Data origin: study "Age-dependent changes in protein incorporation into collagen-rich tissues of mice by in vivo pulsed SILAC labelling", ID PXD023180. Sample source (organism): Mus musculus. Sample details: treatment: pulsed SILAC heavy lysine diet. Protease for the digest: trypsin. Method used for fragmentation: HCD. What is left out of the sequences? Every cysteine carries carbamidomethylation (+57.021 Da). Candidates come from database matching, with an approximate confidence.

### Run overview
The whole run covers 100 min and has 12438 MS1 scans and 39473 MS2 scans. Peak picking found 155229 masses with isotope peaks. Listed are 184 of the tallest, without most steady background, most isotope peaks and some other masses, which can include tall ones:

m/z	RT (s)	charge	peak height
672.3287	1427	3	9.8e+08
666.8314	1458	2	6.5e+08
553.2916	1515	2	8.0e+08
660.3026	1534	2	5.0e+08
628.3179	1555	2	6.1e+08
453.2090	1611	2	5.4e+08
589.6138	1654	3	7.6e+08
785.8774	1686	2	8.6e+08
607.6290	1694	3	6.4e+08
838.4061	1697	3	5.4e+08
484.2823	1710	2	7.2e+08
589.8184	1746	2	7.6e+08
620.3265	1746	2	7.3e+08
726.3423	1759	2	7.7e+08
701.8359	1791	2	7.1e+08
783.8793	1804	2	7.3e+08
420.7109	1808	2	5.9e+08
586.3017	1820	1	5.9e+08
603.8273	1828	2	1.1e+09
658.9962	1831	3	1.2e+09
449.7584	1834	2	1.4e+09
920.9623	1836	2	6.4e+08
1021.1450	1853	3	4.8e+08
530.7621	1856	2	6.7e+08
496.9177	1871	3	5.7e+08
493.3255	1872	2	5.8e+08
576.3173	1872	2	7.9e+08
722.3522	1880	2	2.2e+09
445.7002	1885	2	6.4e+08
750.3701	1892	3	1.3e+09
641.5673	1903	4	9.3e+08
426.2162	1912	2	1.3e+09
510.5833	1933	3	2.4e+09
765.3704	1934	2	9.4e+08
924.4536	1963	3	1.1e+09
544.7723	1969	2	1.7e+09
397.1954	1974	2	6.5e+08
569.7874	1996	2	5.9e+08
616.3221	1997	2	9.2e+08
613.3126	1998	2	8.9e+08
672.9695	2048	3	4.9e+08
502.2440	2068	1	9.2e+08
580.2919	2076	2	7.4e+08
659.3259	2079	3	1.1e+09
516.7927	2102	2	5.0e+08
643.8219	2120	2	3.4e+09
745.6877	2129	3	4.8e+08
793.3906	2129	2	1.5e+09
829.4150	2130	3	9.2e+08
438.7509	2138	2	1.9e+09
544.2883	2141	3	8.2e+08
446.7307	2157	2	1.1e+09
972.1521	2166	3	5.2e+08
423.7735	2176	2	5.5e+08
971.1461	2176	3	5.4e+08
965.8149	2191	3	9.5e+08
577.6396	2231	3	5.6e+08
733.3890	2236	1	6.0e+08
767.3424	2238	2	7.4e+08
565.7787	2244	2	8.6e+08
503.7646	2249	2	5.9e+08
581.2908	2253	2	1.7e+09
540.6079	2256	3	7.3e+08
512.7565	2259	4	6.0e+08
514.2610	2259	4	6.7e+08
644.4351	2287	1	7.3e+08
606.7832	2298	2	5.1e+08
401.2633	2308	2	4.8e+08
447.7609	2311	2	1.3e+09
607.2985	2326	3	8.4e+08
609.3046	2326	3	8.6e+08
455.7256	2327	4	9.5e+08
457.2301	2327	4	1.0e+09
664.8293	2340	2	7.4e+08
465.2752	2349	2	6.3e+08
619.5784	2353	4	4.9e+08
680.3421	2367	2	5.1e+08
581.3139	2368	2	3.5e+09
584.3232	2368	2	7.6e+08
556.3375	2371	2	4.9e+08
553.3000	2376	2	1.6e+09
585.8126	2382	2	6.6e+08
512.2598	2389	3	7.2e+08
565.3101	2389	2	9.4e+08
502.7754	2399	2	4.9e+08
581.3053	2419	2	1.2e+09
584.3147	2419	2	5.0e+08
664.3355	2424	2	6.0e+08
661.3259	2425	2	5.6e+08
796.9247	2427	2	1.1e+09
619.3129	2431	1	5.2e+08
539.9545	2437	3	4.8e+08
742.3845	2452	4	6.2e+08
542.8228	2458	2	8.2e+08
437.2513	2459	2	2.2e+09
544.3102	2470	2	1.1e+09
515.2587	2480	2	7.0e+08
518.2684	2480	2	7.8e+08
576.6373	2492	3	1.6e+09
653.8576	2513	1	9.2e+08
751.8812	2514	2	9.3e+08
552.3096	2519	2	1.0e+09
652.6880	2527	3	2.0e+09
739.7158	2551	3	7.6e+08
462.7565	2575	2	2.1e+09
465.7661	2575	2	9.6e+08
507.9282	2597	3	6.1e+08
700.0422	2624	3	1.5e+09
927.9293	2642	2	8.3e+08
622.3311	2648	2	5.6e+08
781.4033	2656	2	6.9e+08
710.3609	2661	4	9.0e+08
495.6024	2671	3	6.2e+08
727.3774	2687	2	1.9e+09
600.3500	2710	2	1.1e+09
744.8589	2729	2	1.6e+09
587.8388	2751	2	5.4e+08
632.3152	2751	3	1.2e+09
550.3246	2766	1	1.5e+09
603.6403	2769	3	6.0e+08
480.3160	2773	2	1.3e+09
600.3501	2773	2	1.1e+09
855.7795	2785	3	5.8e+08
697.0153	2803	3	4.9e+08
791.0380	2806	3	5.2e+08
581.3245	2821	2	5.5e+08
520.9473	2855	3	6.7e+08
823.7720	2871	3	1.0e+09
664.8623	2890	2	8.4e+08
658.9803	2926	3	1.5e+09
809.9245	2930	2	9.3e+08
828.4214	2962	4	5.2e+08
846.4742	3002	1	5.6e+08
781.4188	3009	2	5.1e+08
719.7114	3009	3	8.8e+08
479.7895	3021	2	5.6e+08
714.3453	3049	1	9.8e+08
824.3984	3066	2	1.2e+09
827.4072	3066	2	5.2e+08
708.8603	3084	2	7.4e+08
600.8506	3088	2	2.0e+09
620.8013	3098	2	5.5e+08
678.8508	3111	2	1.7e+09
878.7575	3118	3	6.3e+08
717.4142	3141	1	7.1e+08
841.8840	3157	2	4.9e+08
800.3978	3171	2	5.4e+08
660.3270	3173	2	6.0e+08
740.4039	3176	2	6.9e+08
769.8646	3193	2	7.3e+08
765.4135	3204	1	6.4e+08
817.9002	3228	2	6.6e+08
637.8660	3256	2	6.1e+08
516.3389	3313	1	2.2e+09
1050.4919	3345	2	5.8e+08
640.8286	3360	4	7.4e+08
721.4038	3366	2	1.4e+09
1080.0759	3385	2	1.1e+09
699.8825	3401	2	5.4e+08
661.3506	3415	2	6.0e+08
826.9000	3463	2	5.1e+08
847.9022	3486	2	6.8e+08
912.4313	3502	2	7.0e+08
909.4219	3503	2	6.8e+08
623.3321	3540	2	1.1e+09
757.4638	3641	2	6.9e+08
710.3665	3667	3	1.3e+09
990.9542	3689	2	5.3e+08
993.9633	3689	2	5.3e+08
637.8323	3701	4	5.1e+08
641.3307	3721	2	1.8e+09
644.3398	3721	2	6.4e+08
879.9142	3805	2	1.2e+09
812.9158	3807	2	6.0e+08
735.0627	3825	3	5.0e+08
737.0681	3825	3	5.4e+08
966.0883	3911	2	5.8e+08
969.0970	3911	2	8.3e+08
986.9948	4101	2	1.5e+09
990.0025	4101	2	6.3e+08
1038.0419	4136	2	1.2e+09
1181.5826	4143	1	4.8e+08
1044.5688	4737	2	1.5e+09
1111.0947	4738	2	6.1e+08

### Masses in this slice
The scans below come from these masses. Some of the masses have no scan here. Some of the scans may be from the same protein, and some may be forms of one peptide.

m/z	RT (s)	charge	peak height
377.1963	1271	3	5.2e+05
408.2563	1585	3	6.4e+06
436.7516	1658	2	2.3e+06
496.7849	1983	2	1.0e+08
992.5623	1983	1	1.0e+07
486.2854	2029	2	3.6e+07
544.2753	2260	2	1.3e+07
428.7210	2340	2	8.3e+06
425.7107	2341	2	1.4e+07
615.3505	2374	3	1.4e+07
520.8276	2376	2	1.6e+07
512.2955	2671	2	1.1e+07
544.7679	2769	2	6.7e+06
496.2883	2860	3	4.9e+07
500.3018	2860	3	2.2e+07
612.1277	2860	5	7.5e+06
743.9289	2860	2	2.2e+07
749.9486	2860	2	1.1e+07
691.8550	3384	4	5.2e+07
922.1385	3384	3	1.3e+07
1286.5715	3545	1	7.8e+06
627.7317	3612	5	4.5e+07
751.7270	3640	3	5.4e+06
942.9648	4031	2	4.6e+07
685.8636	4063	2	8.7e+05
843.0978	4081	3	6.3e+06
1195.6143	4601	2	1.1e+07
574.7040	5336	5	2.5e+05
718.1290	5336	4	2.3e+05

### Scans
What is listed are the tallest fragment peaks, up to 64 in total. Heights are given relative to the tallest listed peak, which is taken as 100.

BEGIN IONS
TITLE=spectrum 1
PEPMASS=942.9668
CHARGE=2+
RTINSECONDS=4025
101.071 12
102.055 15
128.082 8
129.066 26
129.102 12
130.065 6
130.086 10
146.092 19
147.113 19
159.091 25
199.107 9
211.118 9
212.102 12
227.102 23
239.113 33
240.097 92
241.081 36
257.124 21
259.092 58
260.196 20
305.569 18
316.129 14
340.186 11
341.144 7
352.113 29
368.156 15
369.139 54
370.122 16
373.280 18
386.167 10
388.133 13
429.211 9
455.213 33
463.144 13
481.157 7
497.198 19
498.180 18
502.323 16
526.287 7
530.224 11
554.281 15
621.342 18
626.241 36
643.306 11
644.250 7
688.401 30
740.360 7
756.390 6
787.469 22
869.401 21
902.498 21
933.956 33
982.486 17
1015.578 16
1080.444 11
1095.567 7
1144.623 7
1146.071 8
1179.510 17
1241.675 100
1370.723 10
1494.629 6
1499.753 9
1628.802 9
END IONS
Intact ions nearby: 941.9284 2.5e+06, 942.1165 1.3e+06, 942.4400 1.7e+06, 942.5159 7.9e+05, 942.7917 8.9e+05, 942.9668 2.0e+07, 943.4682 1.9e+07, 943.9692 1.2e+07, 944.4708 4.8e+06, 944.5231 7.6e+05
Putative IDs:
- QQEEEPEIDVWELLK | 99%
Fragment matches:
- y1, 147.113
- y2, 260.196
- y3, 373.280
- y4, 502.323
- y5, 688.401
- y6, 787.469
- y7, 902.498
- y8, 1015.578
- y9, 1144.623
- y10, 1241.675
- y10^2, 621.342
- y11, 1370.723
- y12, 1499.753
- y13, 1628.802
- b2, 257.124
- b3, 386.167
- b5, 644.250
- y1-H2O, 129.102
- y1-NH3, 130.086
- b2-H2O, 239.113
- b2-NH3, 240.097
- b3-H2O, 368.156
- b3-NH3, 369.139
- b4-H2O, 497.198
- b4-NH3, 498.180
- b5-H2O, 626.241
- b9-H2O, 1080.444
- b10-H2O, 1179.510
- b12-H2O, 1494.629
- a1, 101.071
- prec-H2O^2, 933.956
- int(EP-CO), 199.107
- int(EP), 227.102
- int(EE-H2O), 241.081
- int(EE), 259.092
- int(WE), 316.129
- int(PEI), 340.186
- int(EEE-H2O), 370.122
- int(EEE), 388.133
- int(WEL), 429.211
- int(PEID), 455.213
- int(DVWE), 530.224
- int(PEIDV), 554.281
- int(PEIDVW), 740.360
- immonium E, 102.055
- immonium W, 159.091

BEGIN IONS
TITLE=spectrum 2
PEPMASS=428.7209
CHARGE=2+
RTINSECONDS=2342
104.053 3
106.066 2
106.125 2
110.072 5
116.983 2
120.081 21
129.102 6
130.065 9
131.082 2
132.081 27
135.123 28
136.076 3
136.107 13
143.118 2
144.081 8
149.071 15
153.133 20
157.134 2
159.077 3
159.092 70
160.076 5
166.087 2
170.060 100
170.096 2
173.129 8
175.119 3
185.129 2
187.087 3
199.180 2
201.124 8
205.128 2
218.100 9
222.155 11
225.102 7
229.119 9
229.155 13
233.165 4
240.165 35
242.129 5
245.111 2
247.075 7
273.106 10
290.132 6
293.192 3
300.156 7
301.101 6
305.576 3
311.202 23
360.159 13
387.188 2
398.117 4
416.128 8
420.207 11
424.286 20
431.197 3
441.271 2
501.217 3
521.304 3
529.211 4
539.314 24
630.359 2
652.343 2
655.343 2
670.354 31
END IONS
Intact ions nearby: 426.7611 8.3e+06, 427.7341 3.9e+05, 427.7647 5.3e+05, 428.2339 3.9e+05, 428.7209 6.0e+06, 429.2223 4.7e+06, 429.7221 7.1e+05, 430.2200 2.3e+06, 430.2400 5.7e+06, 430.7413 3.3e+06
Putative IDs:
- WMDLASK[+6.0201] | 99%
Fragment matches:
- y1, 153.133
- y2, 240.165
- y3, 311.202
- y4, 424.286
- y5, 539.314
- y6, 670.354
- y1-H2O, 135.123
- y1-NH3, 136.107
- y2-H2O, 222.155
- y3-H2O, 293.192
- y5-H2O, 521.304
- y6-H2O, 652.343
- a2, 290.132
- prec-NH3^2, 420.207
- int(AS-CO), 131.082
- int(LA-CO), 157.134
- int(AS), 159.077
- int(LA), 185.129
- int(DL-CO), 201.124
- int(DL), 229.119
- int(MD), 247.075
- int(DLA), 300.156
- int(MDL), 360.159
- int(DLAS), 387.188
- int(MDLA), 431.197
- immonium M, 104.053
- immonium W, 159.092

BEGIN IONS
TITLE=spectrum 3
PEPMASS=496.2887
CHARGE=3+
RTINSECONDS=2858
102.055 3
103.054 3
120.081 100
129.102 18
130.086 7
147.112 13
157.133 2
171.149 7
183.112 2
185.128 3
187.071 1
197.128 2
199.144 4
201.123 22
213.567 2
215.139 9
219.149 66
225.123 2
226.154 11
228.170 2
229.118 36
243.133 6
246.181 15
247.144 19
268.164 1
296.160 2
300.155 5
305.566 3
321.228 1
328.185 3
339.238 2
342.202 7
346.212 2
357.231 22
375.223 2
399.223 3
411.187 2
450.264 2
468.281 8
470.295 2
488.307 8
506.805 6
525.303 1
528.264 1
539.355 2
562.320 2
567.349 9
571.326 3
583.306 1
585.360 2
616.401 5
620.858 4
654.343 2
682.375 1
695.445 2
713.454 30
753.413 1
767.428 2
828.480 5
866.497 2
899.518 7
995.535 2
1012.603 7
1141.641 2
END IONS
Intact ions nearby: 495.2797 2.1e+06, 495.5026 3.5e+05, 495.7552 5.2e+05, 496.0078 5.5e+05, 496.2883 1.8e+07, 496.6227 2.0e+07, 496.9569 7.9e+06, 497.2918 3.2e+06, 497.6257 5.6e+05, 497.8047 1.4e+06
Putative IDs:
- FVVELADPKLEVK | 99%
Fragment matches:
- y1, 147.112
- y2, 246.181
- y3, 375.223
- y4, 488.307
- y5, 616.401
- y6, 713.454
- y6^2, 357.231
- y7, 828.480
- y8, 899.518
- y8^2, 450.264
- y9, 1012.603
- y9^2, 506.805
- y10, 1141.641
- y10^2, 571.326
- y11^2, 620.858
- b2, 247.144
- b3, 346.212
- y1-H2O, 129.102
- y1-NH3, 130.086
- y2-H2O, 228.170
- y4-H2O, 470.295
- y6-H2O, 695.445
- y10-H2O^2, 562.320
- a2, 219.149
- int(LA-CO), 157.133
- int(VV-CO), 171.149
- int(LA), 185.128
- int(AD), 187.071
- int(VV), 199.144
- int(VE-CO), 201.123
- int(EL-CO), 215.139
- int(EL-H2O), 225.123
- int(PK), 226.154
- int(VE), 229.118
- int(EL), 243.133
- int(LAD), 300.155
- int(VVE), 328.185
- int(PKL), 339.238
- int(VEL), 342.202
- int(PKLE), 468.281
- int(PKLEV), 567.349
- immonium E, 102.055
- immonium F, 120.081

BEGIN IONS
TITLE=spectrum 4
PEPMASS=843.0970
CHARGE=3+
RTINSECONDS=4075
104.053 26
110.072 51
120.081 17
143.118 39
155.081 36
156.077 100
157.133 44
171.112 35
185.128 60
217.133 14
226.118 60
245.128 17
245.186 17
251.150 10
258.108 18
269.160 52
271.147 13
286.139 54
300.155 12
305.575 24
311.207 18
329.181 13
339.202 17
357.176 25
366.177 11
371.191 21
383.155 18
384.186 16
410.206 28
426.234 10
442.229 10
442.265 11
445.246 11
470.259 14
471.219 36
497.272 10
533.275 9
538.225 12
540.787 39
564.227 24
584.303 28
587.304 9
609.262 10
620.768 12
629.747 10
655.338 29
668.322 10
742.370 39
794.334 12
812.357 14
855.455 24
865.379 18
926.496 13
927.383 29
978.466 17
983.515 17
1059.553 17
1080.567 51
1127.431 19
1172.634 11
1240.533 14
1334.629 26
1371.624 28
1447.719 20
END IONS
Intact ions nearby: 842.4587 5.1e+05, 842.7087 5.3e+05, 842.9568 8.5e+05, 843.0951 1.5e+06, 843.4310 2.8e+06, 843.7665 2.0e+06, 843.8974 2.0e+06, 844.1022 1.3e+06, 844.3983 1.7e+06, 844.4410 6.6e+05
Putative IDs:
- VADALANAAGHLDDLPGALSALSDLH | 99%
Fragment matches:
- y1, 156.077
- y2, 269.160
- y3, 384.186
- y4, 471.219
- y5, 584.303
- y7, 742.370
- y8, 855.455
- y9, 926.496
- y10, 983.515
- y11, 1080.567
- y11^2, 540.787
- b2, 171.112
- b3, 286.139
- b4, 357.176
- b5, 470.259
- b7, 655.338
- b14, 1334.629
- b15, 1447.719
- y2-H2O, 251.150
- y3-H2O, 366.177
- a2, 143.118
- a4, 329.181
- a5, 442.265
- int(PG), 155.081
- int(AL-CO), 157.133
- int(AL), 185.128
- int(PGA), 226.118
- int(ADA), 258.108
- int(DAL), 300.155
- int(LPGA), 339.202
- int(ADAL), 371.191
- int(PGALS), 426.234
- int(PGALSA), 497.272
- immonium H, 110.072

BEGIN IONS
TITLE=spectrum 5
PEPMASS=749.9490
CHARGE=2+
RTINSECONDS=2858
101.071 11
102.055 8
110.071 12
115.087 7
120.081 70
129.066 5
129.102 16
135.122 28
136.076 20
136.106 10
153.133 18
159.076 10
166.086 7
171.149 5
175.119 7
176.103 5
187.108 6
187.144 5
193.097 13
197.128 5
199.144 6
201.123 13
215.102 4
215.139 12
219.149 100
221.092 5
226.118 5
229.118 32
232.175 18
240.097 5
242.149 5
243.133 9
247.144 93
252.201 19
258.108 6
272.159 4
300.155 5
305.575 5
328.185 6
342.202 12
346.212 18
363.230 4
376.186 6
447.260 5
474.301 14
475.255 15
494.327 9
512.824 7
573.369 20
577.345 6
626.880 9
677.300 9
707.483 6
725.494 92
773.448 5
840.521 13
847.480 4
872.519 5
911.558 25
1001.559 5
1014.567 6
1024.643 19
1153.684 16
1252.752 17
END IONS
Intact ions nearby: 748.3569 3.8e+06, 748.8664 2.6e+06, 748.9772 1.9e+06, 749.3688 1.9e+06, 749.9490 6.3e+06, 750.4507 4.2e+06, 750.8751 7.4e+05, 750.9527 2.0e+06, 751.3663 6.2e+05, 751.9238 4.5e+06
Compared with scan 3, the neutral mass is about 12.04 Da heavier. Recurring here: that scan's b2 and b3. Moved by the same mass, divided by the ion's charge: scan 3's y6 to 725.494, y7 to 840.521, y8 to 911.558, y9 to 1024.643, y9^2 to 512.824.
Putative IDs:
- FVVELADPK[+6.0201]LEVK[+6.0201] | 99%
Fragment matches:
- y1, 153.133
- y2, 252.201
- y4, 494.327
- y6, 725.494
- y7, 840.521
- y8, 911.558
- y9, 1024.643
- y9^2, 512.824
- y10, 1153.684
- y10^2, 577.345
- y11, 1252.752
- y11^2, 626.880
- b2, 247.144
- b3, 346.212
- b4, 475.255
- y1-H2O, 135.122
- y1-NH3, 136.106
- y3-H2O, 363.230
- y6-H2O, 707.483
- a2, 219.149
- a4, 447.260
- int(VV-CO), 171.149
- int(VV), 199.144
- int(VE-CO), 201.123
- int(EL-CO), 215.139
- int(VE), 229.118
- int(PK[+6.0201]), 232.175
- int(EL), 243.133
- int(LAD), 300.155
- int(VVE), 328.185
- int(VEL), 342.202
- int(PK[+6.0201]LE), 474.301
- int(PK[+6.0201]LEV), 573.369
- immonium E, 102.055
- immonium F, 120.081

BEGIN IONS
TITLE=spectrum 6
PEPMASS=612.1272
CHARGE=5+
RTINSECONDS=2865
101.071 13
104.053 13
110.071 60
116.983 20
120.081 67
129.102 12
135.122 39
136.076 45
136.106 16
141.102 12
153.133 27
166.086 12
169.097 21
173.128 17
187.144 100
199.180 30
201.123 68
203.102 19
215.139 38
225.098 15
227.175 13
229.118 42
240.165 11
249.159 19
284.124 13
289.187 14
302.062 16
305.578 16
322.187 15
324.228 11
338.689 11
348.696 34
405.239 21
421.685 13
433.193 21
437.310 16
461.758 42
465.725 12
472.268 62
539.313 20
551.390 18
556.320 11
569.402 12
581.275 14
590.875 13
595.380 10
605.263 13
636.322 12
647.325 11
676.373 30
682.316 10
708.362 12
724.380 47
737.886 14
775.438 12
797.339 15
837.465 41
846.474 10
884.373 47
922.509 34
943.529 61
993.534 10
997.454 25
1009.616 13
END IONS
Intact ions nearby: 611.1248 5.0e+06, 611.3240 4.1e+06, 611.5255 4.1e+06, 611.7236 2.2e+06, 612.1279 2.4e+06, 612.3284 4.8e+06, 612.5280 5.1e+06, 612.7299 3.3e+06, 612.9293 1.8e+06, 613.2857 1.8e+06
Putative IDs:
- LLSHCLLVTLASHHPADFTPAVHASLDK[+6.0201] | 90%
Fragment matches:
- y1, 153.133
- y5, 539.313
- y6, 676.373
- y6^2, 338.689
- y7, 775.438
- y8, 846.474
- y9, 943.529
- y9^2, 472.268
- y14^2, 737.886
- y18^3, 636.322
- b2, 227.175
- b6, 724.380
- b7, 837.465
- y1-H2O, 135.122
- y1-NH3, 136.106
- a2, 199.180
- int(PAD), 284.124
- int(ASHH), 433.193
- immonium H, 110.071
- immonium F, 120.081

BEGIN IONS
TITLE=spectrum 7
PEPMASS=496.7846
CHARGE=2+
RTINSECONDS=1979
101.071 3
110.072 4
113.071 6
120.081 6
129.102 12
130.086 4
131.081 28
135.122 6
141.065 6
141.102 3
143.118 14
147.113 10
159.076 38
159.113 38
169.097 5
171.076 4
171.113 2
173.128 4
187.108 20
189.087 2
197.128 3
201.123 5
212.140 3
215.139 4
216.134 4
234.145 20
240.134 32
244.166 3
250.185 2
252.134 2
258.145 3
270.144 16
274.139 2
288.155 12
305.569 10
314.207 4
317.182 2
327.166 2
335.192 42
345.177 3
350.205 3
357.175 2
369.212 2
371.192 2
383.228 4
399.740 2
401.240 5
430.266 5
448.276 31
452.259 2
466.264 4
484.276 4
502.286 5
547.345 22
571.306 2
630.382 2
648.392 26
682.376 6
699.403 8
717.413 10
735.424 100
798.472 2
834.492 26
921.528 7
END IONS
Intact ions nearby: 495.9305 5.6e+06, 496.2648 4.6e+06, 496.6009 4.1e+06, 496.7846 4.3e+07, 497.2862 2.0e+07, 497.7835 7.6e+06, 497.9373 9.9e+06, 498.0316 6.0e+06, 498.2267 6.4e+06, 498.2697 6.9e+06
Putative IDs:
- ASVSTVLTSK | 99%
Fragment matches:
- y1, 147.113
- y2, 234.145
- y3, 335.192
- y4, 448.276
- y5, 547.345
- y6, 648.392
- y7, 735.424
- y8, 834.492
- y9, 921.528
- b2, 159.076
- b3, 258.145
- b4, 345.177
- y1-H2O, 129.102
- y1-NH3, 130.086
- y2-H2O, 216.134
- y3-H2O, 317.182
- y4-H2O, 430.266
- y6-H2O, 630.382
- y7-H2O, 717.413
- y9-H2O^2, 452.259
- b2-H2O, 141.065
- b3-H2O, 240.134
- b4-H2O, 327.166
- a2, 131.081
- int(SV-CO), 159.113
- int(SV-H2O), 169.097
- int(ST-H2O), 171.076
- int(TV-CO), 173.128
- int(SV), 187.108
- int(ST), 189.087
- int(LT-H2O), 197.128
- int(TV), 201.123
- int(LT), 215.139
- int(VST-H2O), 270.144
- int(SVS), 274.139
- int(VST), 288.155
- int(TVL), 314.207
- int(STVL), 401.240

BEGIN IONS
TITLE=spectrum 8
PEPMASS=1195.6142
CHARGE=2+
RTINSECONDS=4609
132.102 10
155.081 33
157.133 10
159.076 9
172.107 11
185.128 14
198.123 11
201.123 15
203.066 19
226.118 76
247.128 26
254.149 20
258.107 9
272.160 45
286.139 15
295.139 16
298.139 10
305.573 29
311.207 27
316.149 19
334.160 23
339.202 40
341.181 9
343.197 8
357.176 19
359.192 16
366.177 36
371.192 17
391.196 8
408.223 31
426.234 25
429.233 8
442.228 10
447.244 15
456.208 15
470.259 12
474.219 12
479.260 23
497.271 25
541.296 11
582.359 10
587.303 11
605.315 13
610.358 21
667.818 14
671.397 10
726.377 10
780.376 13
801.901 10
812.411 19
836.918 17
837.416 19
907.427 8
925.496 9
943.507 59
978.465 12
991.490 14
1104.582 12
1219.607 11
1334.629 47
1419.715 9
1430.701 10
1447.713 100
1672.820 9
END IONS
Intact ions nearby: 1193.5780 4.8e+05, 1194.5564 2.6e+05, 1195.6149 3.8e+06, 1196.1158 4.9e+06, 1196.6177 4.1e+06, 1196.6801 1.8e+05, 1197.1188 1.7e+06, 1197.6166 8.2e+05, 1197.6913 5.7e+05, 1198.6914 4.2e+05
Relative to scan 4, this peptide measures about 137.06 Da lighter. Shared peaks include scan 4's b3, b4, b5, b14 and b15. Shifted by that mass: that scan's y2 to 132.102 (y1 here), y3 to 247.128 (y2 here), y4 to 334.160 (y3 here), y5 to 447.244 (y4 here), y7 to 605.315 (y6 here).
Putative IDs:
- VADALANAAGHLDDLPGALSALSDL | 99%
Fragment matches:
- y1, 132.102
- y2, 247.128
- y3, 334.160
- y4, 447.244
- y6, 605.315
- y10, 943.507
- b3, 286.139
- b4, 357.176
- b5, 470.259
- b6, 541.296
- b8, 726.377
- b11, 991.490
- b12, 1104.582
- b13, 1219.607
- b14, 1334.629
- b14^2, 667.818
- b15, 1447.713
- b18, 1672.820
- b18^2, 836.918
- y3-H2O, 316.149
- y4-H2O, 429.233
- y6-H2O, 587.303
- y10-H2O, 925.496
- a15, 1419.715
- int(PG), 155.081
- int(AL-CO), 157.133
- int(SA), 159.076
- int(AL), 185.128
- int(LS), 201.123
- int(SD), 203.066
- int(PGA), 226.118
- int(ALS-H2O), 254.149
- int(ADA), 258.107
- int(ALS), 272.160
- int(LPGA), 339.202
- int(ALSA), 343.197
- int(SALS), 359.192
- int(HLD), 366.177
- int(ADAL), 371.192
- int(PGALS), 426.234
- int(PGALSA), 497.271
- b18^2 13C, 837.416

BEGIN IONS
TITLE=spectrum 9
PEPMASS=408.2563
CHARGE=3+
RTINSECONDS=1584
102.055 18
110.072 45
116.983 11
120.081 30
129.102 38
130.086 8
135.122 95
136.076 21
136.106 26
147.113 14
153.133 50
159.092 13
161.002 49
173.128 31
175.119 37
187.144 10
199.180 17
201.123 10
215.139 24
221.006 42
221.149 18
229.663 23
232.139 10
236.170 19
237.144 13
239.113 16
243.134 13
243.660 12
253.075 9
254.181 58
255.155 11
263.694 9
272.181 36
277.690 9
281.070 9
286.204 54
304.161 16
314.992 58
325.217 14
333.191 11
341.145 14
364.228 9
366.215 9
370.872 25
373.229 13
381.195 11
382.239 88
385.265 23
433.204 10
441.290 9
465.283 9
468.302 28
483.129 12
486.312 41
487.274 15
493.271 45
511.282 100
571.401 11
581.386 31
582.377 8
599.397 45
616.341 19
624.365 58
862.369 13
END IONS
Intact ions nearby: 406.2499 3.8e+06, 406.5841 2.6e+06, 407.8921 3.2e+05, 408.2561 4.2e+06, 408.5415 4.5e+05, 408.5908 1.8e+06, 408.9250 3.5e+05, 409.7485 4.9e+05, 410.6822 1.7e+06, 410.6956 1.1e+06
Putative IDs:
- K[+6.0201]HTLIIEGATK[+6.0201] | 99%
Fragment matches:
- y1, 153.133
- y2, 254.181
- y3, 325.217
- y4, 382.239
- y5, 511.282
- y6, 624.365
- b2, 272.181
- b3, 373.229
- b4, 486.312
- b4^2, 243.660
- b5, 599.397
- y1-H2O, 135.122
- y1-NH3, 136.106
- y2-H2O, 236.170
- y4-H2O, 364.228
- y5-H2O, 493.271
- b2-NH3, 255.155
- b4-H2O, 468.302
- b5-H2O, 581.386
- a5, 571.401
- int(TL-CO), 187.144
- int(TL), 215.139
- int(HT), 239.113
- int(IE), 243.134
- int(HTLI), 465.283
- immonium E, 102.055
- immonium H, 110.072

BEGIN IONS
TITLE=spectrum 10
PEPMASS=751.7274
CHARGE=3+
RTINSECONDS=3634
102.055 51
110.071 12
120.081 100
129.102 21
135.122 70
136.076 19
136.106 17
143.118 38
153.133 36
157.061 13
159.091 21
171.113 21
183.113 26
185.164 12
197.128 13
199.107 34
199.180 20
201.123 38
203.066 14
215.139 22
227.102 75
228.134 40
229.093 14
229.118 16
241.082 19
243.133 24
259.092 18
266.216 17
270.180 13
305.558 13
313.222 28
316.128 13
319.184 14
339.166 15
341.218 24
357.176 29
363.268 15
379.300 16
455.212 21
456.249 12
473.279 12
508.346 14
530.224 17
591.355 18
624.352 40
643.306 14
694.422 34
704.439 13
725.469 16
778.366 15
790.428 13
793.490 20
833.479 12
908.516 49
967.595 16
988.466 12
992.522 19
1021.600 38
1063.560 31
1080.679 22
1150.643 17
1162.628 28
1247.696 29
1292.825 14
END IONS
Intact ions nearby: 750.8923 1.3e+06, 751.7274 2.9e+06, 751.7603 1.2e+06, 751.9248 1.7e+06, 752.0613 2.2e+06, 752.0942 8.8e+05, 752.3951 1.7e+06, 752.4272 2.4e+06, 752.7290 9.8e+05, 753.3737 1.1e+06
Putative IDs:
- EVK[+6.0201]QQEEEPEIDVWELLK[+6.0201] | 98%
Fragment matches:
- y1, 153.133
- y2, 266.216
- y3, 379.300
- y4, 508.346
- y5, 694.422
- y6, 793.490
- y7, 908.516
- y8, 1021.600
- y9, 1150.643
- y10, 1247.696
- y10^2, 624.352
- b2, 229.118
- y1-H2O, 135.122
- y1-NH3, 136.106
- b4-H2O, 473.279
- b8-H2O, 988.466
- a1, 102.055
- a2, 201.123
- int(PEID), 455.212
- int(DVWE), 530.224
- immonium W, 159.091

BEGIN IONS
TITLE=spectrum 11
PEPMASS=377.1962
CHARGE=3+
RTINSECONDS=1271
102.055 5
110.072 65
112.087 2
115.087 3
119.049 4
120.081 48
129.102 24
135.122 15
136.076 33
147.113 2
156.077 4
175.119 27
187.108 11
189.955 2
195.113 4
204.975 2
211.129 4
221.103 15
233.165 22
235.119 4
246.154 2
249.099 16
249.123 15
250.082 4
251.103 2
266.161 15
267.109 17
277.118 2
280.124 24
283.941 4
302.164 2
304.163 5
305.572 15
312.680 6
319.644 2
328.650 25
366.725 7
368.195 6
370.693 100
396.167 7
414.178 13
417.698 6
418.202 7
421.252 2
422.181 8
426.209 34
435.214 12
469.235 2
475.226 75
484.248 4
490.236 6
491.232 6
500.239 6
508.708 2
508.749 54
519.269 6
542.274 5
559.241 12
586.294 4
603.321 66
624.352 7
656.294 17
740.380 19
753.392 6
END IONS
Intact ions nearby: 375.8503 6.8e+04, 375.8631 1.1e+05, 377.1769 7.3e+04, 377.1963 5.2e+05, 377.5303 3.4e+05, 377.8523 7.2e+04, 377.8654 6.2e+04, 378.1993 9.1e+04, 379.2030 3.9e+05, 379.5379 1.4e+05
Putative IDs:
- IFEHKGNER | 99%
Fragment matches:
- y1, 175.119
- y2, 304.163
- y3, 418.202
- y4, 475.226
- y5, 603.321
- y5^2, 302.164
- y6, 740.380
- y6^2, 370.693
- y7^2, 435.214
- y8^2, 508.749
- y5-NH3, 586.294
- y7-H2O^2, 426.209
- y8-NH3^2, 500.239
- b8-H2O^2, 469.235
- a2, 233.165
- int(EH-H2O), 249.099
- int(FE-CO), 249.123
- int(HK), 266.161
- int(EH), 267.109
- int(FE), 277.118
- int(FEH-H2O), 396.167
- int(FEH), 414.178
- int(FEHK), 542.274
- immonium E, 102.055
- immonium H, 110.072
- immonium R-NH3, 112.087
- immonium F, 120.081

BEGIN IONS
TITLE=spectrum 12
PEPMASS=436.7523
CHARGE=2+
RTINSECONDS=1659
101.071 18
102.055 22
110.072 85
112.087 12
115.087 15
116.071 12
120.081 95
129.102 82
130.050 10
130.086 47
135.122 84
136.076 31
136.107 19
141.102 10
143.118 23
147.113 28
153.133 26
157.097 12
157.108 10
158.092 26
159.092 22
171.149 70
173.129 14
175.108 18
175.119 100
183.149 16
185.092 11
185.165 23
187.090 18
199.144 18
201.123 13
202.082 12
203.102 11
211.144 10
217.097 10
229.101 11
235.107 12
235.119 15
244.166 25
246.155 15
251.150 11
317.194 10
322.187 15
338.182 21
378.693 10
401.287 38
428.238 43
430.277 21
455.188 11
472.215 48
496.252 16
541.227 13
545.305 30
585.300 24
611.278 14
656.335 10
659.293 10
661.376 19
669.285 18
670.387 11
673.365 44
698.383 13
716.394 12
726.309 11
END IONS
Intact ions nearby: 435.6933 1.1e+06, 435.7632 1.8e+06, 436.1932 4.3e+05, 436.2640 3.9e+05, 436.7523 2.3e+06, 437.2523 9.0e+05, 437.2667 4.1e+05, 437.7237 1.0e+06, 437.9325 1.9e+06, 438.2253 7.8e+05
Putative IDs:
- RAEDLLR | 90%
Fragment matches:
- y1, 175.119
- y3, 401.287
- y6, 716.394
- b4, 472.215
- b5, 585.300
- b6, 698.383
- y1-H2O, 157.108
- y1-NH3, 158.092
- b4-NH3, 455.188
- a6, 670.387
- prec-NH3^2, 428.238
- immonium E, 102.055
- immonium R-NH3, 112.087

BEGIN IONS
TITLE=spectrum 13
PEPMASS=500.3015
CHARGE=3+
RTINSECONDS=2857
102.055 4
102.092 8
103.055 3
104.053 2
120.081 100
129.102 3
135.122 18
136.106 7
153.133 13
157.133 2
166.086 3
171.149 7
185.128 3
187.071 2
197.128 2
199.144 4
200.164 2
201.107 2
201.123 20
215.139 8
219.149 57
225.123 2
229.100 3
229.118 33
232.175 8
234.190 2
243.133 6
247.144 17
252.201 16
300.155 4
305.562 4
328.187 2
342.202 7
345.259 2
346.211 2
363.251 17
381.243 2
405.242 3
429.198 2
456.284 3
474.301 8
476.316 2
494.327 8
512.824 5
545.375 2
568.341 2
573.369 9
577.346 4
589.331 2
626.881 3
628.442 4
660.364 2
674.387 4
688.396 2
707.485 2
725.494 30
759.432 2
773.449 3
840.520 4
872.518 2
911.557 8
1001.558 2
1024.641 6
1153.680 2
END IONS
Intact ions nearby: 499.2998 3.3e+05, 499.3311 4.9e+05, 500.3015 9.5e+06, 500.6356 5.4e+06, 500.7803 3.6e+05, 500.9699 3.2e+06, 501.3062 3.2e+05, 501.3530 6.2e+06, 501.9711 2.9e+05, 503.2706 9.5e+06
Same neutral mass as scan 5, in a different charge state and at about the same time. The peaks in common include that scan's y6, y7, y8, y9, y9^2, y10, y10^2 and y11^2.
Putative IDs:
- FVVELADPK[+6.0201]LEVK[+6.0201] | 99%
Fragment matches:
- y1, 153.133
- y2, 252.201
- y3, 381.243
- y4, 494.327
- y5, 628.442
- y6, 725.494
- y6^2, 363.251
- y7, 840.520
- y8, 911.557
- y8^2, 456.284
- y9, 1024.641
- y9^2, 512.824
- y10, 1153.680
- y10^2, 577.346
- y11^2, 626.881
- b2, 247.144
- b3, 346.211
- y1-H2O, 135.122
- y1-NH3, 136.106
- y2-H2O, 234.190
- y4-H2O, 476.316
- y6-H2O, 707.485
- y10-H2O^2, 568.341
- a2, 219.149
- int(LA-CO), 157.133
- int(VV-CO), 171.149
- int(LA), 185.128
- int(AD), 187.071
- int(VV), 199.144
- int(VE-CO), 201.123
- int(EL-CO), 215.139
- int(EL-H2O), 225.123
- int(VE), 229.118
- int(PK[+6.0201]), 232.175
- int(EL), 243.133
- int(LAD), 300.155
- int(VVE), 328.187
- int(VEL), 342.202
- int(PK[+6.0201]L), 345.259
- int(ELAD), 429.198
- int(PK[+6.0201]LE), 474.301
- int(PK[+6.0201]LEV), 573.369
- immonium E, 102.055
- immonium F, 120.081

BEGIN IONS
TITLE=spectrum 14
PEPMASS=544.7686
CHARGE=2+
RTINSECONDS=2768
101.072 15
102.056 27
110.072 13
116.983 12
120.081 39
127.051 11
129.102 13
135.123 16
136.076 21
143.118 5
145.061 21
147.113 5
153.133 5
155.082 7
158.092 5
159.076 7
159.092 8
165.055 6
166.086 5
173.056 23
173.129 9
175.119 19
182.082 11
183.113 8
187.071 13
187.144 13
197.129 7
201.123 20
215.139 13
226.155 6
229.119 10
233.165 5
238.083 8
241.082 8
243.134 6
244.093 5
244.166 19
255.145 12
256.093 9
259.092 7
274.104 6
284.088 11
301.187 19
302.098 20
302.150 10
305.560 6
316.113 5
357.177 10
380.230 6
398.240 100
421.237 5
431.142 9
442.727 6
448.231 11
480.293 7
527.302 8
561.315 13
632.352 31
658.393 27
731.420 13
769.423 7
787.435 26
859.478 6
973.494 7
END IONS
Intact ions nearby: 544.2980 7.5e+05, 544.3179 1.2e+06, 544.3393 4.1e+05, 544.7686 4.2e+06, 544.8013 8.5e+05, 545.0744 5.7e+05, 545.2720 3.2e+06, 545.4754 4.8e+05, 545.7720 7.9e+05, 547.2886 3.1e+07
Putative IDs:
- N[+0.9840]GEEIFPGPK | 99%
Fragment matches:
- y1, 147.113
- y2, 244.166
- y3, 301.187
- y4, 398.240
- y6, 658.393
- y7, 787.435
- y9, 973.494
- b2, 173.056
- b3, 302.098
- b4, 431.142
- y1-H2O, 129.102
- y2-H2O, 226.155
- y4-H2O, 380.230
- y7-H2O, 769.423
- b3-H2O, 284.088
- a2, 145.061
- a3, 274.104
- int(PG), 155.082
- int(GE-CO), 159.076
- int(GE), 187.071
- int(EI-CO), 215.139
- int(EE-H2O), 241.082
- int(EI), 243.134
- int(EE), 259.092
- int(FPG), 302.150
- int(GEE), 316.113
- immonium E, 102.056
- immonium F, 120.081

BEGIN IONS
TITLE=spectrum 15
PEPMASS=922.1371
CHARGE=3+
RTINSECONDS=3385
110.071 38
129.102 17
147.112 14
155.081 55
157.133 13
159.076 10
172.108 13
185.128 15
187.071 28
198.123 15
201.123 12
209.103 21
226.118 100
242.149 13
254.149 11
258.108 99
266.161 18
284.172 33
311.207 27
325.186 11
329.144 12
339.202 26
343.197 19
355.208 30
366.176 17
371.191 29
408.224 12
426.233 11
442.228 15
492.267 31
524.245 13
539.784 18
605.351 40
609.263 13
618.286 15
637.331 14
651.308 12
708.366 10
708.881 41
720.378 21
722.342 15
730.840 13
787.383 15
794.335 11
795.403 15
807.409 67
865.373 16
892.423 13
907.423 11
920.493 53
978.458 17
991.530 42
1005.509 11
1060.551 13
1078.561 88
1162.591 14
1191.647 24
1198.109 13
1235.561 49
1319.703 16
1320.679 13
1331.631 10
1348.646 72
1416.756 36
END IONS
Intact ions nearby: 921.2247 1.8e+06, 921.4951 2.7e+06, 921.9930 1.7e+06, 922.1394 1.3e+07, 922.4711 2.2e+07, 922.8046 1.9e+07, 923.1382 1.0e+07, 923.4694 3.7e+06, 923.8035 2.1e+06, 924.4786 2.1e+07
Putative IDs:
- ADALANAAGHLDDLPGALSALSDLHAHK | 99%
Fragment matches:
- y1, 147.112
- y2, 284.172
- y3, 355.208
- y4, 492.267
- y5, 605.351
- y6, 720.378
- y7, 807.409
- y8, 920.493
- y9, 991.530
- y10, 1078.561
- y10^2, 539.784
- y11, 1191.647
- y13, 1319.703
- y14, 1416.756
- y14^2, 708.881
- b2, 187.071
- b3, 258.108
- b4, 371.191
- b5, 442.228
- b10, 892.423
- b11, 1005.509
- b13, 1235.561
- b13^2, 618.286
- b14, 1348.646
- b17^2, 787.383
- y1-H2O, 129.102
- y2-H2O, 266.161
- y10-H2O, 1060.551
- b14-NH3, 1331.631
- a2, 159.076
- a4, 343.197
- int(PG), 155.081
- int(AL-CO), 157.133
- int(AL), 185.128
- int(LS), 201.123
- int(HA), 209.103
- int(PGA), 226.118
- int(GAL), 242.149
- int(LPGA), 339.202
- int(HLD), 366.176
- int(PGALS), 426.233
- immonium H, 110.071

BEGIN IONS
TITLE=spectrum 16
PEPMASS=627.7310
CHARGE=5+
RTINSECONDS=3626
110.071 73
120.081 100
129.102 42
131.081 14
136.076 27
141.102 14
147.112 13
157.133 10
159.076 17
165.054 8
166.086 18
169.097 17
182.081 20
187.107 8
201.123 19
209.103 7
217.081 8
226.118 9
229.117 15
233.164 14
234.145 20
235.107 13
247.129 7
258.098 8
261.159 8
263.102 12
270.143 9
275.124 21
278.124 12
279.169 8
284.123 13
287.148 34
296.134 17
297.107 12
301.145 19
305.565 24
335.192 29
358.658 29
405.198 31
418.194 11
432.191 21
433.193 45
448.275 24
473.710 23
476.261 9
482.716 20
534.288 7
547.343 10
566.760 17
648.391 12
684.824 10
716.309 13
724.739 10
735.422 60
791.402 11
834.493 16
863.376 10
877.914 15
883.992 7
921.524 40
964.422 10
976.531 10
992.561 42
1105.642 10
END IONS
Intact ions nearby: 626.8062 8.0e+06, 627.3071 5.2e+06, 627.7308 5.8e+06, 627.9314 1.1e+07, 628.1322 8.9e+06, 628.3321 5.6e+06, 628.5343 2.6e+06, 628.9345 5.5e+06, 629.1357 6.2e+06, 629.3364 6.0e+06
Putative IDs:
- ASHHPADFTPAVHASLDKFLASVSTVLTSK | 50%
- ASHHPADFTPAVHASLDKFIASVSTVLTSK | 50%
Fragment matches under the best match:
- y1, 147.112
- y2, 234.145
- y3, 335.192
- y4, 448.275
- y5, 547.343
- y6, 648.391
- y7, 735.422
- y8, 834.493
- y9, 921.524
- y10, 992.561
- y11, 1105.642
- y17^2, 883.992
- b2, 159.076
- b3, 296.134
- b4, 433.193
- b6^2, 301.145
- b7, 716.309
- b7^2, 358.658
- b8, 863.376
- b8^2, 432.191
- b9, 964.422
- b9^2, 482.716
- b11^2, 566.760
- b13^2, 684.824
- b17^2, 877.914
- y1-H2O, 129.102
- b3-H2O, 278.124
- b9-H2O^2, 473.710
- a2, 131.081
- a4, 405.198
- int(PA-CO), 141.102
- int(PA), 169.097
- int(SV), 187.107
- int(SL), 201.123
- int(HA), 209.103
- int(LD), 229.117
- int(FL-CO), 233.164
- int(DF-CO), 235.107
- int(HH-CO), 247.129
- int(FL), 261.159
- int(DF), 263.102
- int(TPA), 270.143
- int(HH), 275.124
- int(PAD), 284.123
- int(PAVHA), 476.261
- immonium H, 110.071
- immonium F, 120.081

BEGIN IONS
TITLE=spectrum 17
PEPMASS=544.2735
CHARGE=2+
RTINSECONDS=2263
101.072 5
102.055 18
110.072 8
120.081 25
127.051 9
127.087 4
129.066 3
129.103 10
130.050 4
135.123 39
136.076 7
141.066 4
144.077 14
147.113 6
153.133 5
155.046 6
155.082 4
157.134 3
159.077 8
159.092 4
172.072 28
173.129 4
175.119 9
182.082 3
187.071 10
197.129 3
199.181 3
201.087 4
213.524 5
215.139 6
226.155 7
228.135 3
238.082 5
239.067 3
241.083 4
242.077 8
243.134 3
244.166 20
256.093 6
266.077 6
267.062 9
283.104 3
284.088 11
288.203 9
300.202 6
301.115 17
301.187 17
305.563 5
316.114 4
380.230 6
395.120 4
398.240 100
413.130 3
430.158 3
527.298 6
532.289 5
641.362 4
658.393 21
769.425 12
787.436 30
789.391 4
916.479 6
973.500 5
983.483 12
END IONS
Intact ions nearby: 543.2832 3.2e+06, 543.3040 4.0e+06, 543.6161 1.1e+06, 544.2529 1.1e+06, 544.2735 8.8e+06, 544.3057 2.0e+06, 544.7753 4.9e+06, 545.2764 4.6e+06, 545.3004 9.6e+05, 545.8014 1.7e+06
Compared with scan 14, the neutral mass is about 0.99 Da lighter. Recurring here: that scan's y1, y2, y3, y4, y6, y7 and y9. Moved by the same mass: that scan's b2 to 172.072, b3 to 301.115, b4 to 430.158.
Putative IDs:
- NGEEIFPGPK | 99%
Fragment matches:
- y1, 147.113
- y2, 244.166
- y3, 301.187
- y4, 398.240
- y6, 658.393
- y7, 787.436
- y8, 916.479
- y9, 973.500
- b2, 172.072
- b3, 301.115
- b4, 430.158
- y1-H2O, 129.103
- y2-H2O, 226.155
- y4-H2O, 380.230
- y6-NH3, 641.362
- y7-H2O, 769.425
- b2-NH3, 155.046
- b3-H2O, 283.104
- b3-NH3, 284.088
- b4-NH3, 413.130
- a2, 144.077
- int(PG-CO), 127.087
- int(PG), 155.082
- int(GE-CO), 159.077
- int(GE), 187.071
- int(EI-CO), 215.139
- int(EI), 243.134
- int(GEE), 316.114
- immonium E, 102.055
- immonium F, 120.081

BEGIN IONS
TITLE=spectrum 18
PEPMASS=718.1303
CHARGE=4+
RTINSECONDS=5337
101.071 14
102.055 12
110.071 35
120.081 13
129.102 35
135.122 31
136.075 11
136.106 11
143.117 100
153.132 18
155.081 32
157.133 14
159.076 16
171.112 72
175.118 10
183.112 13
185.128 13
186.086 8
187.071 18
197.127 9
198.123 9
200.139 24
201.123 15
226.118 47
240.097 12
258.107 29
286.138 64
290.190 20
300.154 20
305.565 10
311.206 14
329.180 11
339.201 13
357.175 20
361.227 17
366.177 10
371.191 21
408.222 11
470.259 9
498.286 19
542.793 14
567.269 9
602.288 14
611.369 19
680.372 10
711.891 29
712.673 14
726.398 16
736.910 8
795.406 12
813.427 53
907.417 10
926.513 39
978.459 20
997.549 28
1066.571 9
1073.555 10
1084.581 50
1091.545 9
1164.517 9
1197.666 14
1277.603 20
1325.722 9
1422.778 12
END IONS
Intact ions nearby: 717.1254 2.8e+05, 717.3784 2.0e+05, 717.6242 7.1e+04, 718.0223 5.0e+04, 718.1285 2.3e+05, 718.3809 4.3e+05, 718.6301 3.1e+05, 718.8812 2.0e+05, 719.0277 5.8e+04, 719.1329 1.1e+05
Against scan 4, this peptide measures about 342.22 Da heavier. Recurring here: scan 4's b2, b3, b4 and b5. Shifted by that mass: scan 4's y2 to 611.369 (y5 here), y3 to 726.398 (y6 here), y4 to 813.427 (y7 here), y5 to 926.513 (y8 here), y7 to 1084.581 (y10 here).
Putative IDs:
- VADALANAAGHLDDLPGALSALSDLHAHK[+6.0201] | 99%
Fragment matches:
- y1, 153.132
- y2, 290.190
- y3, 361.227
- y4, 498.286
- y5, 611.369
- y6, 726.398
- y7, 813.427
- y8, 926.513
- y9, 997.549
- y10, 1084.581
- y10^2, 542.793
- y11, 1197.666
- y13, 1325.722
- y14, 1422.778
- y14^2, 711.891
- b2, 171.112
- b3, 286.138
- b4, 357.175
- b5, 470.259
- y1-H2O, 135.122
- y1-NH3, 136.106
- y10-H2O, 1066.571
- a2, 143.117
- a4, 329.180
- int(PG), 155.081
- int(AL-CO), 157.133
- int(SA), 159.076
- int(LS-H2O), 183.112
- int(AL), 185.128
- int(AN), 186.086
- int(AD), 187.071
- int(LS), 201.123
- int(PGA), 226.118
- int(ADA), 258.107
- int(DAL), 300.154
- int(LPGA), 339.201
- int(HLD), 366.177
- int(ADAL), 371.191
- immonium H, 110.071

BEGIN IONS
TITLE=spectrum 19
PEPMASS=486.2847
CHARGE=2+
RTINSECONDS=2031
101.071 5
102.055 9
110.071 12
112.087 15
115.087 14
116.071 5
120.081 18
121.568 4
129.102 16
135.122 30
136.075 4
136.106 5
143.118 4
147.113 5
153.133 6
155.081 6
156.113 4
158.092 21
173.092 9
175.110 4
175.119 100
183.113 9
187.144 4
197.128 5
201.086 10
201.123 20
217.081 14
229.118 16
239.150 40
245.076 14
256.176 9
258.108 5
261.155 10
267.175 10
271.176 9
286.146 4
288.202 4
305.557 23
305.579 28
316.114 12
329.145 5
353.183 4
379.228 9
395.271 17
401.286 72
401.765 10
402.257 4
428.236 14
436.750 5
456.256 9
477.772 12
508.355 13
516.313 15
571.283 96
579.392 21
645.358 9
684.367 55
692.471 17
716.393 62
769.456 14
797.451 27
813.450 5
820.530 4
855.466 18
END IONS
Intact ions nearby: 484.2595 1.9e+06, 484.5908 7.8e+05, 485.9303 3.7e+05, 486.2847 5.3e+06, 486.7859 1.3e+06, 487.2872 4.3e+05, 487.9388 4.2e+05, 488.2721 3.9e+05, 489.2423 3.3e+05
Against scan 12, the neutral mass is about 99.06 Da heavier. Shared peaks include that scan's y1, y3 and y6. Moved by the same mass: scan 12's b4 to 571.283 (b5 here), b5 to 684.367 (b6 here), b6 to 797.451 (b7 here).
Putative IDs:
- VRAEDLLR | 99%
Fragment matches:
- y1, 175.119
- y2, 288.202
- y3, 401.286
- y4, 516.313
- y5, 645.358
- y6, 716.393
- y7^2, 436.750
- b2, 256.176
- b4, 456.256
- b5, 571.283
- b5^2, 286.146
- b6, 684.367
- b7, 797.451
- y1-NH3, 158.092
- y2-NH3, 271.176
- y7-NH3, 855.466
- y7-NH3^2, 428.236
- b2-NH3, 239.150
- a7, 769.456
- prec-NH3^2, 477.772
- int(AE-CO), 173.092
- int(AE), 201.086
- int(DL-CO), 201.123
- int(ED-CO), 217.081
- int(DL), 229.118
- int(ED), 245.076
- int(AED), 316.114
- immonium E, 102.055
- immonium R-NH3, 112.087

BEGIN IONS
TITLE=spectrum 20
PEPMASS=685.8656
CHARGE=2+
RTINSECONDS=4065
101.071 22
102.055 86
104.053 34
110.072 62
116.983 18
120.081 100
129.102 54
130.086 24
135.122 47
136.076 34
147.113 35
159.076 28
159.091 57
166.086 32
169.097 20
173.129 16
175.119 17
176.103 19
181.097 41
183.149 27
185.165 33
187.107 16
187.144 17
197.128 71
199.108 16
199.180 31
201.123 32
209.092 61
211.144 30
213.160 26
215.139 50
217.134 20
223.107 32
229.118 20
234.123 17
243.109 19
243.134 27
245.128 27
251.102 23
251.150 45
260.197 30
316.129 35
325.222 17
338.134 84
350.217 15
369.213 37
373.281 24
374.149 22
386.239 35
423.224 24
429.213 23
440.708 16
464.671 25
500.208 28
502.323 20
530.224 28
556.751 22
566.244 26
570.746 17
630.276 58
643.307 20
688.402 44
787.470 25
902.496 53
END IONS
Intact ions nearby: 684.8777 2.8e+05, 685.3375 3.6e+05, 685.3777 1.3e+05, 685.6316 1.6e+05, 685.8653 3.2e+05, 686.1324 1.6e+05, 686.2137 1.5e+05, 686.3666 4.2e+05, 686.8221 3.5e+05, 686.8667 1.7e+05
Compared with scan 1, this peptide measures about 514.20 Da lighter. The peaks in common include that scan's y1, y2, y3, y4, y5, y6 and y7.
Putative IDs:
- EPEIDVWELLK | 99%
Fragment matches:
- y1, 147.113
- y2, 260.197
- y3, 373.281
- y4, 502.323
- y5, 688.402
- y6, 787.470
- y7, 902.496
- y1-H2O, 129.102
- y1-NH3, 130.086
- b2-H2O, 209.092
- b3-H2O, 338.134
- b5-H2O, 566.244
- a1, 102.055
- a2, 199.108
- int(WEL), 429.213
- int(DVWE), 530.224
- immonium W, 159.091

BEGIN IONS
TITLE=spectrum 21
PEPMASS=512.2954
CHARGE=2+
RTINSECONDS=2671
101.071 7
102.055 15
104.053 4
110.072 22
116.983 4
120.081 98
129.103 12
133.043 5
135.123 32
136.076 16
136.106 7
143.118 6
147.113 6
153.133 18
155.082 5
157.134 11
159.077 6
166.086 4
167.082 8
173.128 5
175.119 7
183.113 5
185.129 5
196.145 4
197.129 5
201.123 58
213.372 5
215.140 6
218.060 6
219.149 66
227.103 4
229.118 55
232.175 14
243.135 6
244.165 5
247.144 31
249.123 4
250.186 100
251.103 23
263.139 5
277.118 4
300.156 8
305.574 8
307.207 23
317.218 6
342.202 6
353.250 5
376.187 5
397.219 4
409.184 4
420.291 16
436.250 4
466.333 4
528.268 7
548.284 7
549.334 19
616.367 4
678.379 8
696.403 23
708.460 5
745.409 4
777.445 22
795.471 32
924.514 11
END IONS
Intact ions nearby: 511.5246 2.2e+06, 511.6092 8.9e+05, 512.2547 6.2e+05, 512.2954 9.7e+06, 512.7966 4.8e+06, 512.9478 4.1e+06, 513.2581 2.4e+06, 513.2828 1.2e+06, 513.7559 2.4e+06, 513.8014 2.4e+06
Relative to scan 13, the neutral mass is about 475.31 Da lighter. Shared peaks include that scan's b2 and y1. Moved by the same mass: scan 13's y6 to 250.186 (y2 here), y8 to 436.250 (y4 here), y9 to 549.334 (y5 here), y10 to 678.379 (y6 here).
Putative IDs:
- FVVELADPK[+6.0201] | 99%
Fragment matches:
- y1, 153.133
- y2, 250.186
- y4, 436.250
- y5, 549.334
- y6, 678.379
- y7, 777.445
- b2, 247.144
- y1-H2O, 135.123
- y1-NH3, 136.106
- y2-H2O, 232.175
- a2, 219.149
- int(LAD), 300.156
- int(VEL), 342.202
- immonium E, 102.055
- immonium F, 120.081

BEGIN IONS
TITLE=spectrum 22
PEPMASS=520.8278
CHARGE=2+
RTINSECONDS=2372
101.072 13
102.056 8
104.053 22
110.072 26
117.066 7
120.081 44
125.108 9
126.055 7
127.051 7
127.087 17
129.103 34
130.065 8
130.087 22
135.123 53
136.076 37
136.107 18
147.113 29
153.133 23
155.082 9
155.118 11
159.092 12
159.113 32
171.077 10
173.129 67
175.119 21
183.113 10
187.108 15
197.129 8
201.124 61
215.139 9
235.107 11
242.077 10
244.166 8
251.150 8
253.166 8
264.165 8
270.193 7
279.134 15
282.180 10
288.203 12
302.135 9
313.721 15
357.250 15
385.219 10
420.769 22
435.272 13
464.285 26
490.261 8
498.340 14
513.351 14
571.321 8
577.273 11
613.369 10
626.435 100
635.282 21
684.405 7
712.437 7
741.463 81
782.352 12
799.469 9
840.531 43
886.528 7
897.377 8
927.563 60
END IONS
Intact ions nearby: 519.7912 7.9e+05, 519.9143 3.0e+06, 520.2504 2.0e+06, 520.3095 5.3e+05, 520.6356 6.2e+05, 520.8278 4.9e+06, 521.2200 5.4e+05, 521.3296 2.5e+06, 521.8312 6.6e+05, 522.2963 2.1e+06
Putative IDs:
- LSVDLRPLK | 99%
Fragment matches:
- y1, 147.113
- y3, 357.250
- y4, 513.351
- y5, 626.435
- y5^2, 313.721
- y6, 741.463
- y7, 840.531
- y7^2, 420.769
- y8, 927.563
- y8^2, 464.285
- b2, 201.124
- b6, 684.405
- y1-H2O, 129.103
- y1-NH3, 130.087
- b2-H2O, 183.113
- b3-H2O, 282.180
- a2, 173.129
- int(SV-CO), 159.113
- int(SV), 187.108
- int(LR), 270.193
- int(SVD), 302.135
- int(DLR), 385.219

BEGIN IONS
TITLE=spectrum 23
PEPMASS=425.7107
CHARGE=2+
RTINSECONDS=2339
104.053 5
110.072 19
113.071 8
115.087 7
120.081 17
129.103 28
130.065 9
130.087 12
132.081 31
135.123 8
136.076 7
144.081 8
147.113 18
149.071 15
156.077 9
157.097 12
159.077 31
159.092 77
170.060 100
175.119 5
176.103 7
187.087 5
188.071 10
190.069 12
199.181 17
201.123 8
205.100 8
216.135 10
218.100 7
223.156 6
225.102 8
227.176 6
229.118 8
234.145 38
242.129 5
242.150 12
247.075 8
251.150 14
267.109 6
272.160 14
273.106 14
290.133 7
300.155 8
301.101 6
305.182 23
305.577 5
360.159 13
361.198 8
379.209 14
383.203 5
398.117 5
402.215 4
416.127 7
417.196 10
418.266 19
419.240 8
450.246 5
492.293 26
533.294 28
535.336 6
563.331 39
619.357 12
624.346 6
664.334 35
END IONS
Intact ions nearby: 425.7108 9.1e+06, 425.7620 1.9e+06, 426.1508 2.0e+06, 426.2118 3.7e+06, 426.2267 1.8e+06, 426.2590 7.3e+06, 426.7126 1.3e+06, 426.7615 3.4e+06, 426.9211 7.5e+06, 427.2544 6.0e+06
Relative to scan 2, this peptide measures about 6.02 Da lighter. Moved by the same mass: that scan's y1 to 147.113, y2 to 234.145, y3 to 305.182, y4 to 418.266, y5 to 533.294.
Putative IDs:
- WMDLASK | 99%
Fragment matches:
- y1, 147.113
- y2, 234.145
- y3, 305.182
- y4, 418.266
- y5, 533.294
- y6, 664.334
- y1-H2O, 129.103
- y1-NH3, 130.087
- y2-H2O, 216.135
- y4-NH3^2, 201.123
- a2, 290.133
- prec-NH3^2, 417.196
- int(LAS), 272.160
- int(DLA), 300.155
- int(MDL), 360.159
- immonium M, 104.053
- immonium W, 159.092

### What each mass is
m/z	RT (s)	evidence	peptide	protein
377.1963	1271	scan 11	IFEHKGNER	Mybpc1
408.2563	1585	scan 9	K[+6.0201]HTLIIEGATK[+6.0201]	Mybpc1
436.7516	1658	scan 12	RAEDLLR	Mybpc1
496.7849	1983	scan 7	ASVSTVLTSK	Hba-a1
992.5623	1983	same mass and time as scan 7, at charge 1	ASVSTVLTSK	Hba-a1
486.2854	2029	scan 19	VRAEDLLR	Mybpc1
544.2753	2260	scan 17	NGEEIFPGPK	Mybpc1
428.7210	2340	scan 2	WMDLASK[+6.0201]	Mybpc1
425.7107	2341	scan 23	WMDLASK	Mybpc1
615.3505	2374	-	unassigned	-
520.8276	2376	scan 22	LSVDLRPLK	Mybpc1
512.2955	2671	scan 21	FVVELADPK[+6.0201]	Mybpc1
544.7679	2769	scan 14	N[+0.9840]GEEIFPGPK	Mybpc1
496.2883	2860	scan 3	FVVELADPKLEVK	Mybpc1
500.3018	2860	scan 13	FVVELADPK[+6.0201]LEVK[+6.0201]	Mybpc1
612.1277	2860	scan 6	LLSHCLLVTLASHHPADFTPAVHASLDK[+6.0201]	Hba-a1
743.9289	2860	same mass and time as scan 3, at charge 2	FVVELADPKLEVK	Mybpc1
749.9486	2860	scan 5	FVVELADPK[+6.0201]LEVK[+6.0201]	Mybpc1
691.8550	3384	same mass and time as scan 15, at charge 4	ADALANAAGHLDDLPGALSALSDLHAHK	Hba-a1
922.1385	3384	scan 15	ADALANAAGHLDDLPGALSALSDLHAHK	Hba-a1
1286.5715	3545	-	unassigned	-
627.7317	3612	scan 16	ASHHPADFTPAVHASLDKFLASVSTVLTSK (I or L uncertain)	Hba-a1
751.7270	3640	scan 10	EVK[+6.0201]QQEEEPEIDVWELLK[+6.0201]	Mybpc1
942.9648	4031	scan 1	QQEEEPEIDVWELLK	Mybpc1
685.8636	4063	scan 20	EPEIDVWELLK	Mybpc1
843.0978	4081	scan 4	VADALANAAGHLDDLPGALSALSDLH	Hba-a1
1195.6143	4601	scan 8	VADALANAAGHLDDLPGALSALSDL	Hba-a1
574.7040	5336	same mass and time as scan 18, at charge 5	VADALANAAGHLDDLPGALSALSDLHAHK[+6.0201]	Hba-a1
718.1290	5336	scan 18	VADALANAAGHLDDLPGALSALSDLHAHK[+6.0201]	Hba-a1

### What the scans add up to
- Scans 1, 2, 3, 5, 9, 10, 11, 12, 13, 14, 17, 19, 20, 21, 22 and 23: 12 peptides of Myosin-binding protein C, slow-type (Mybpc1, A0A571BEN1). These scans cover residues 68-75, 86-92, 185-202, 259-271, 286-294, 364-373, 384-394 and 413-421 of its 1139 residues.
- Scans 4, 6, 7, 8, 15, 16 and 18: 7 peptides of Alpha globin 1 (Hba-a1, Q91VB8). These scans cover residues 63-91 and 101-140 of its 142 residues.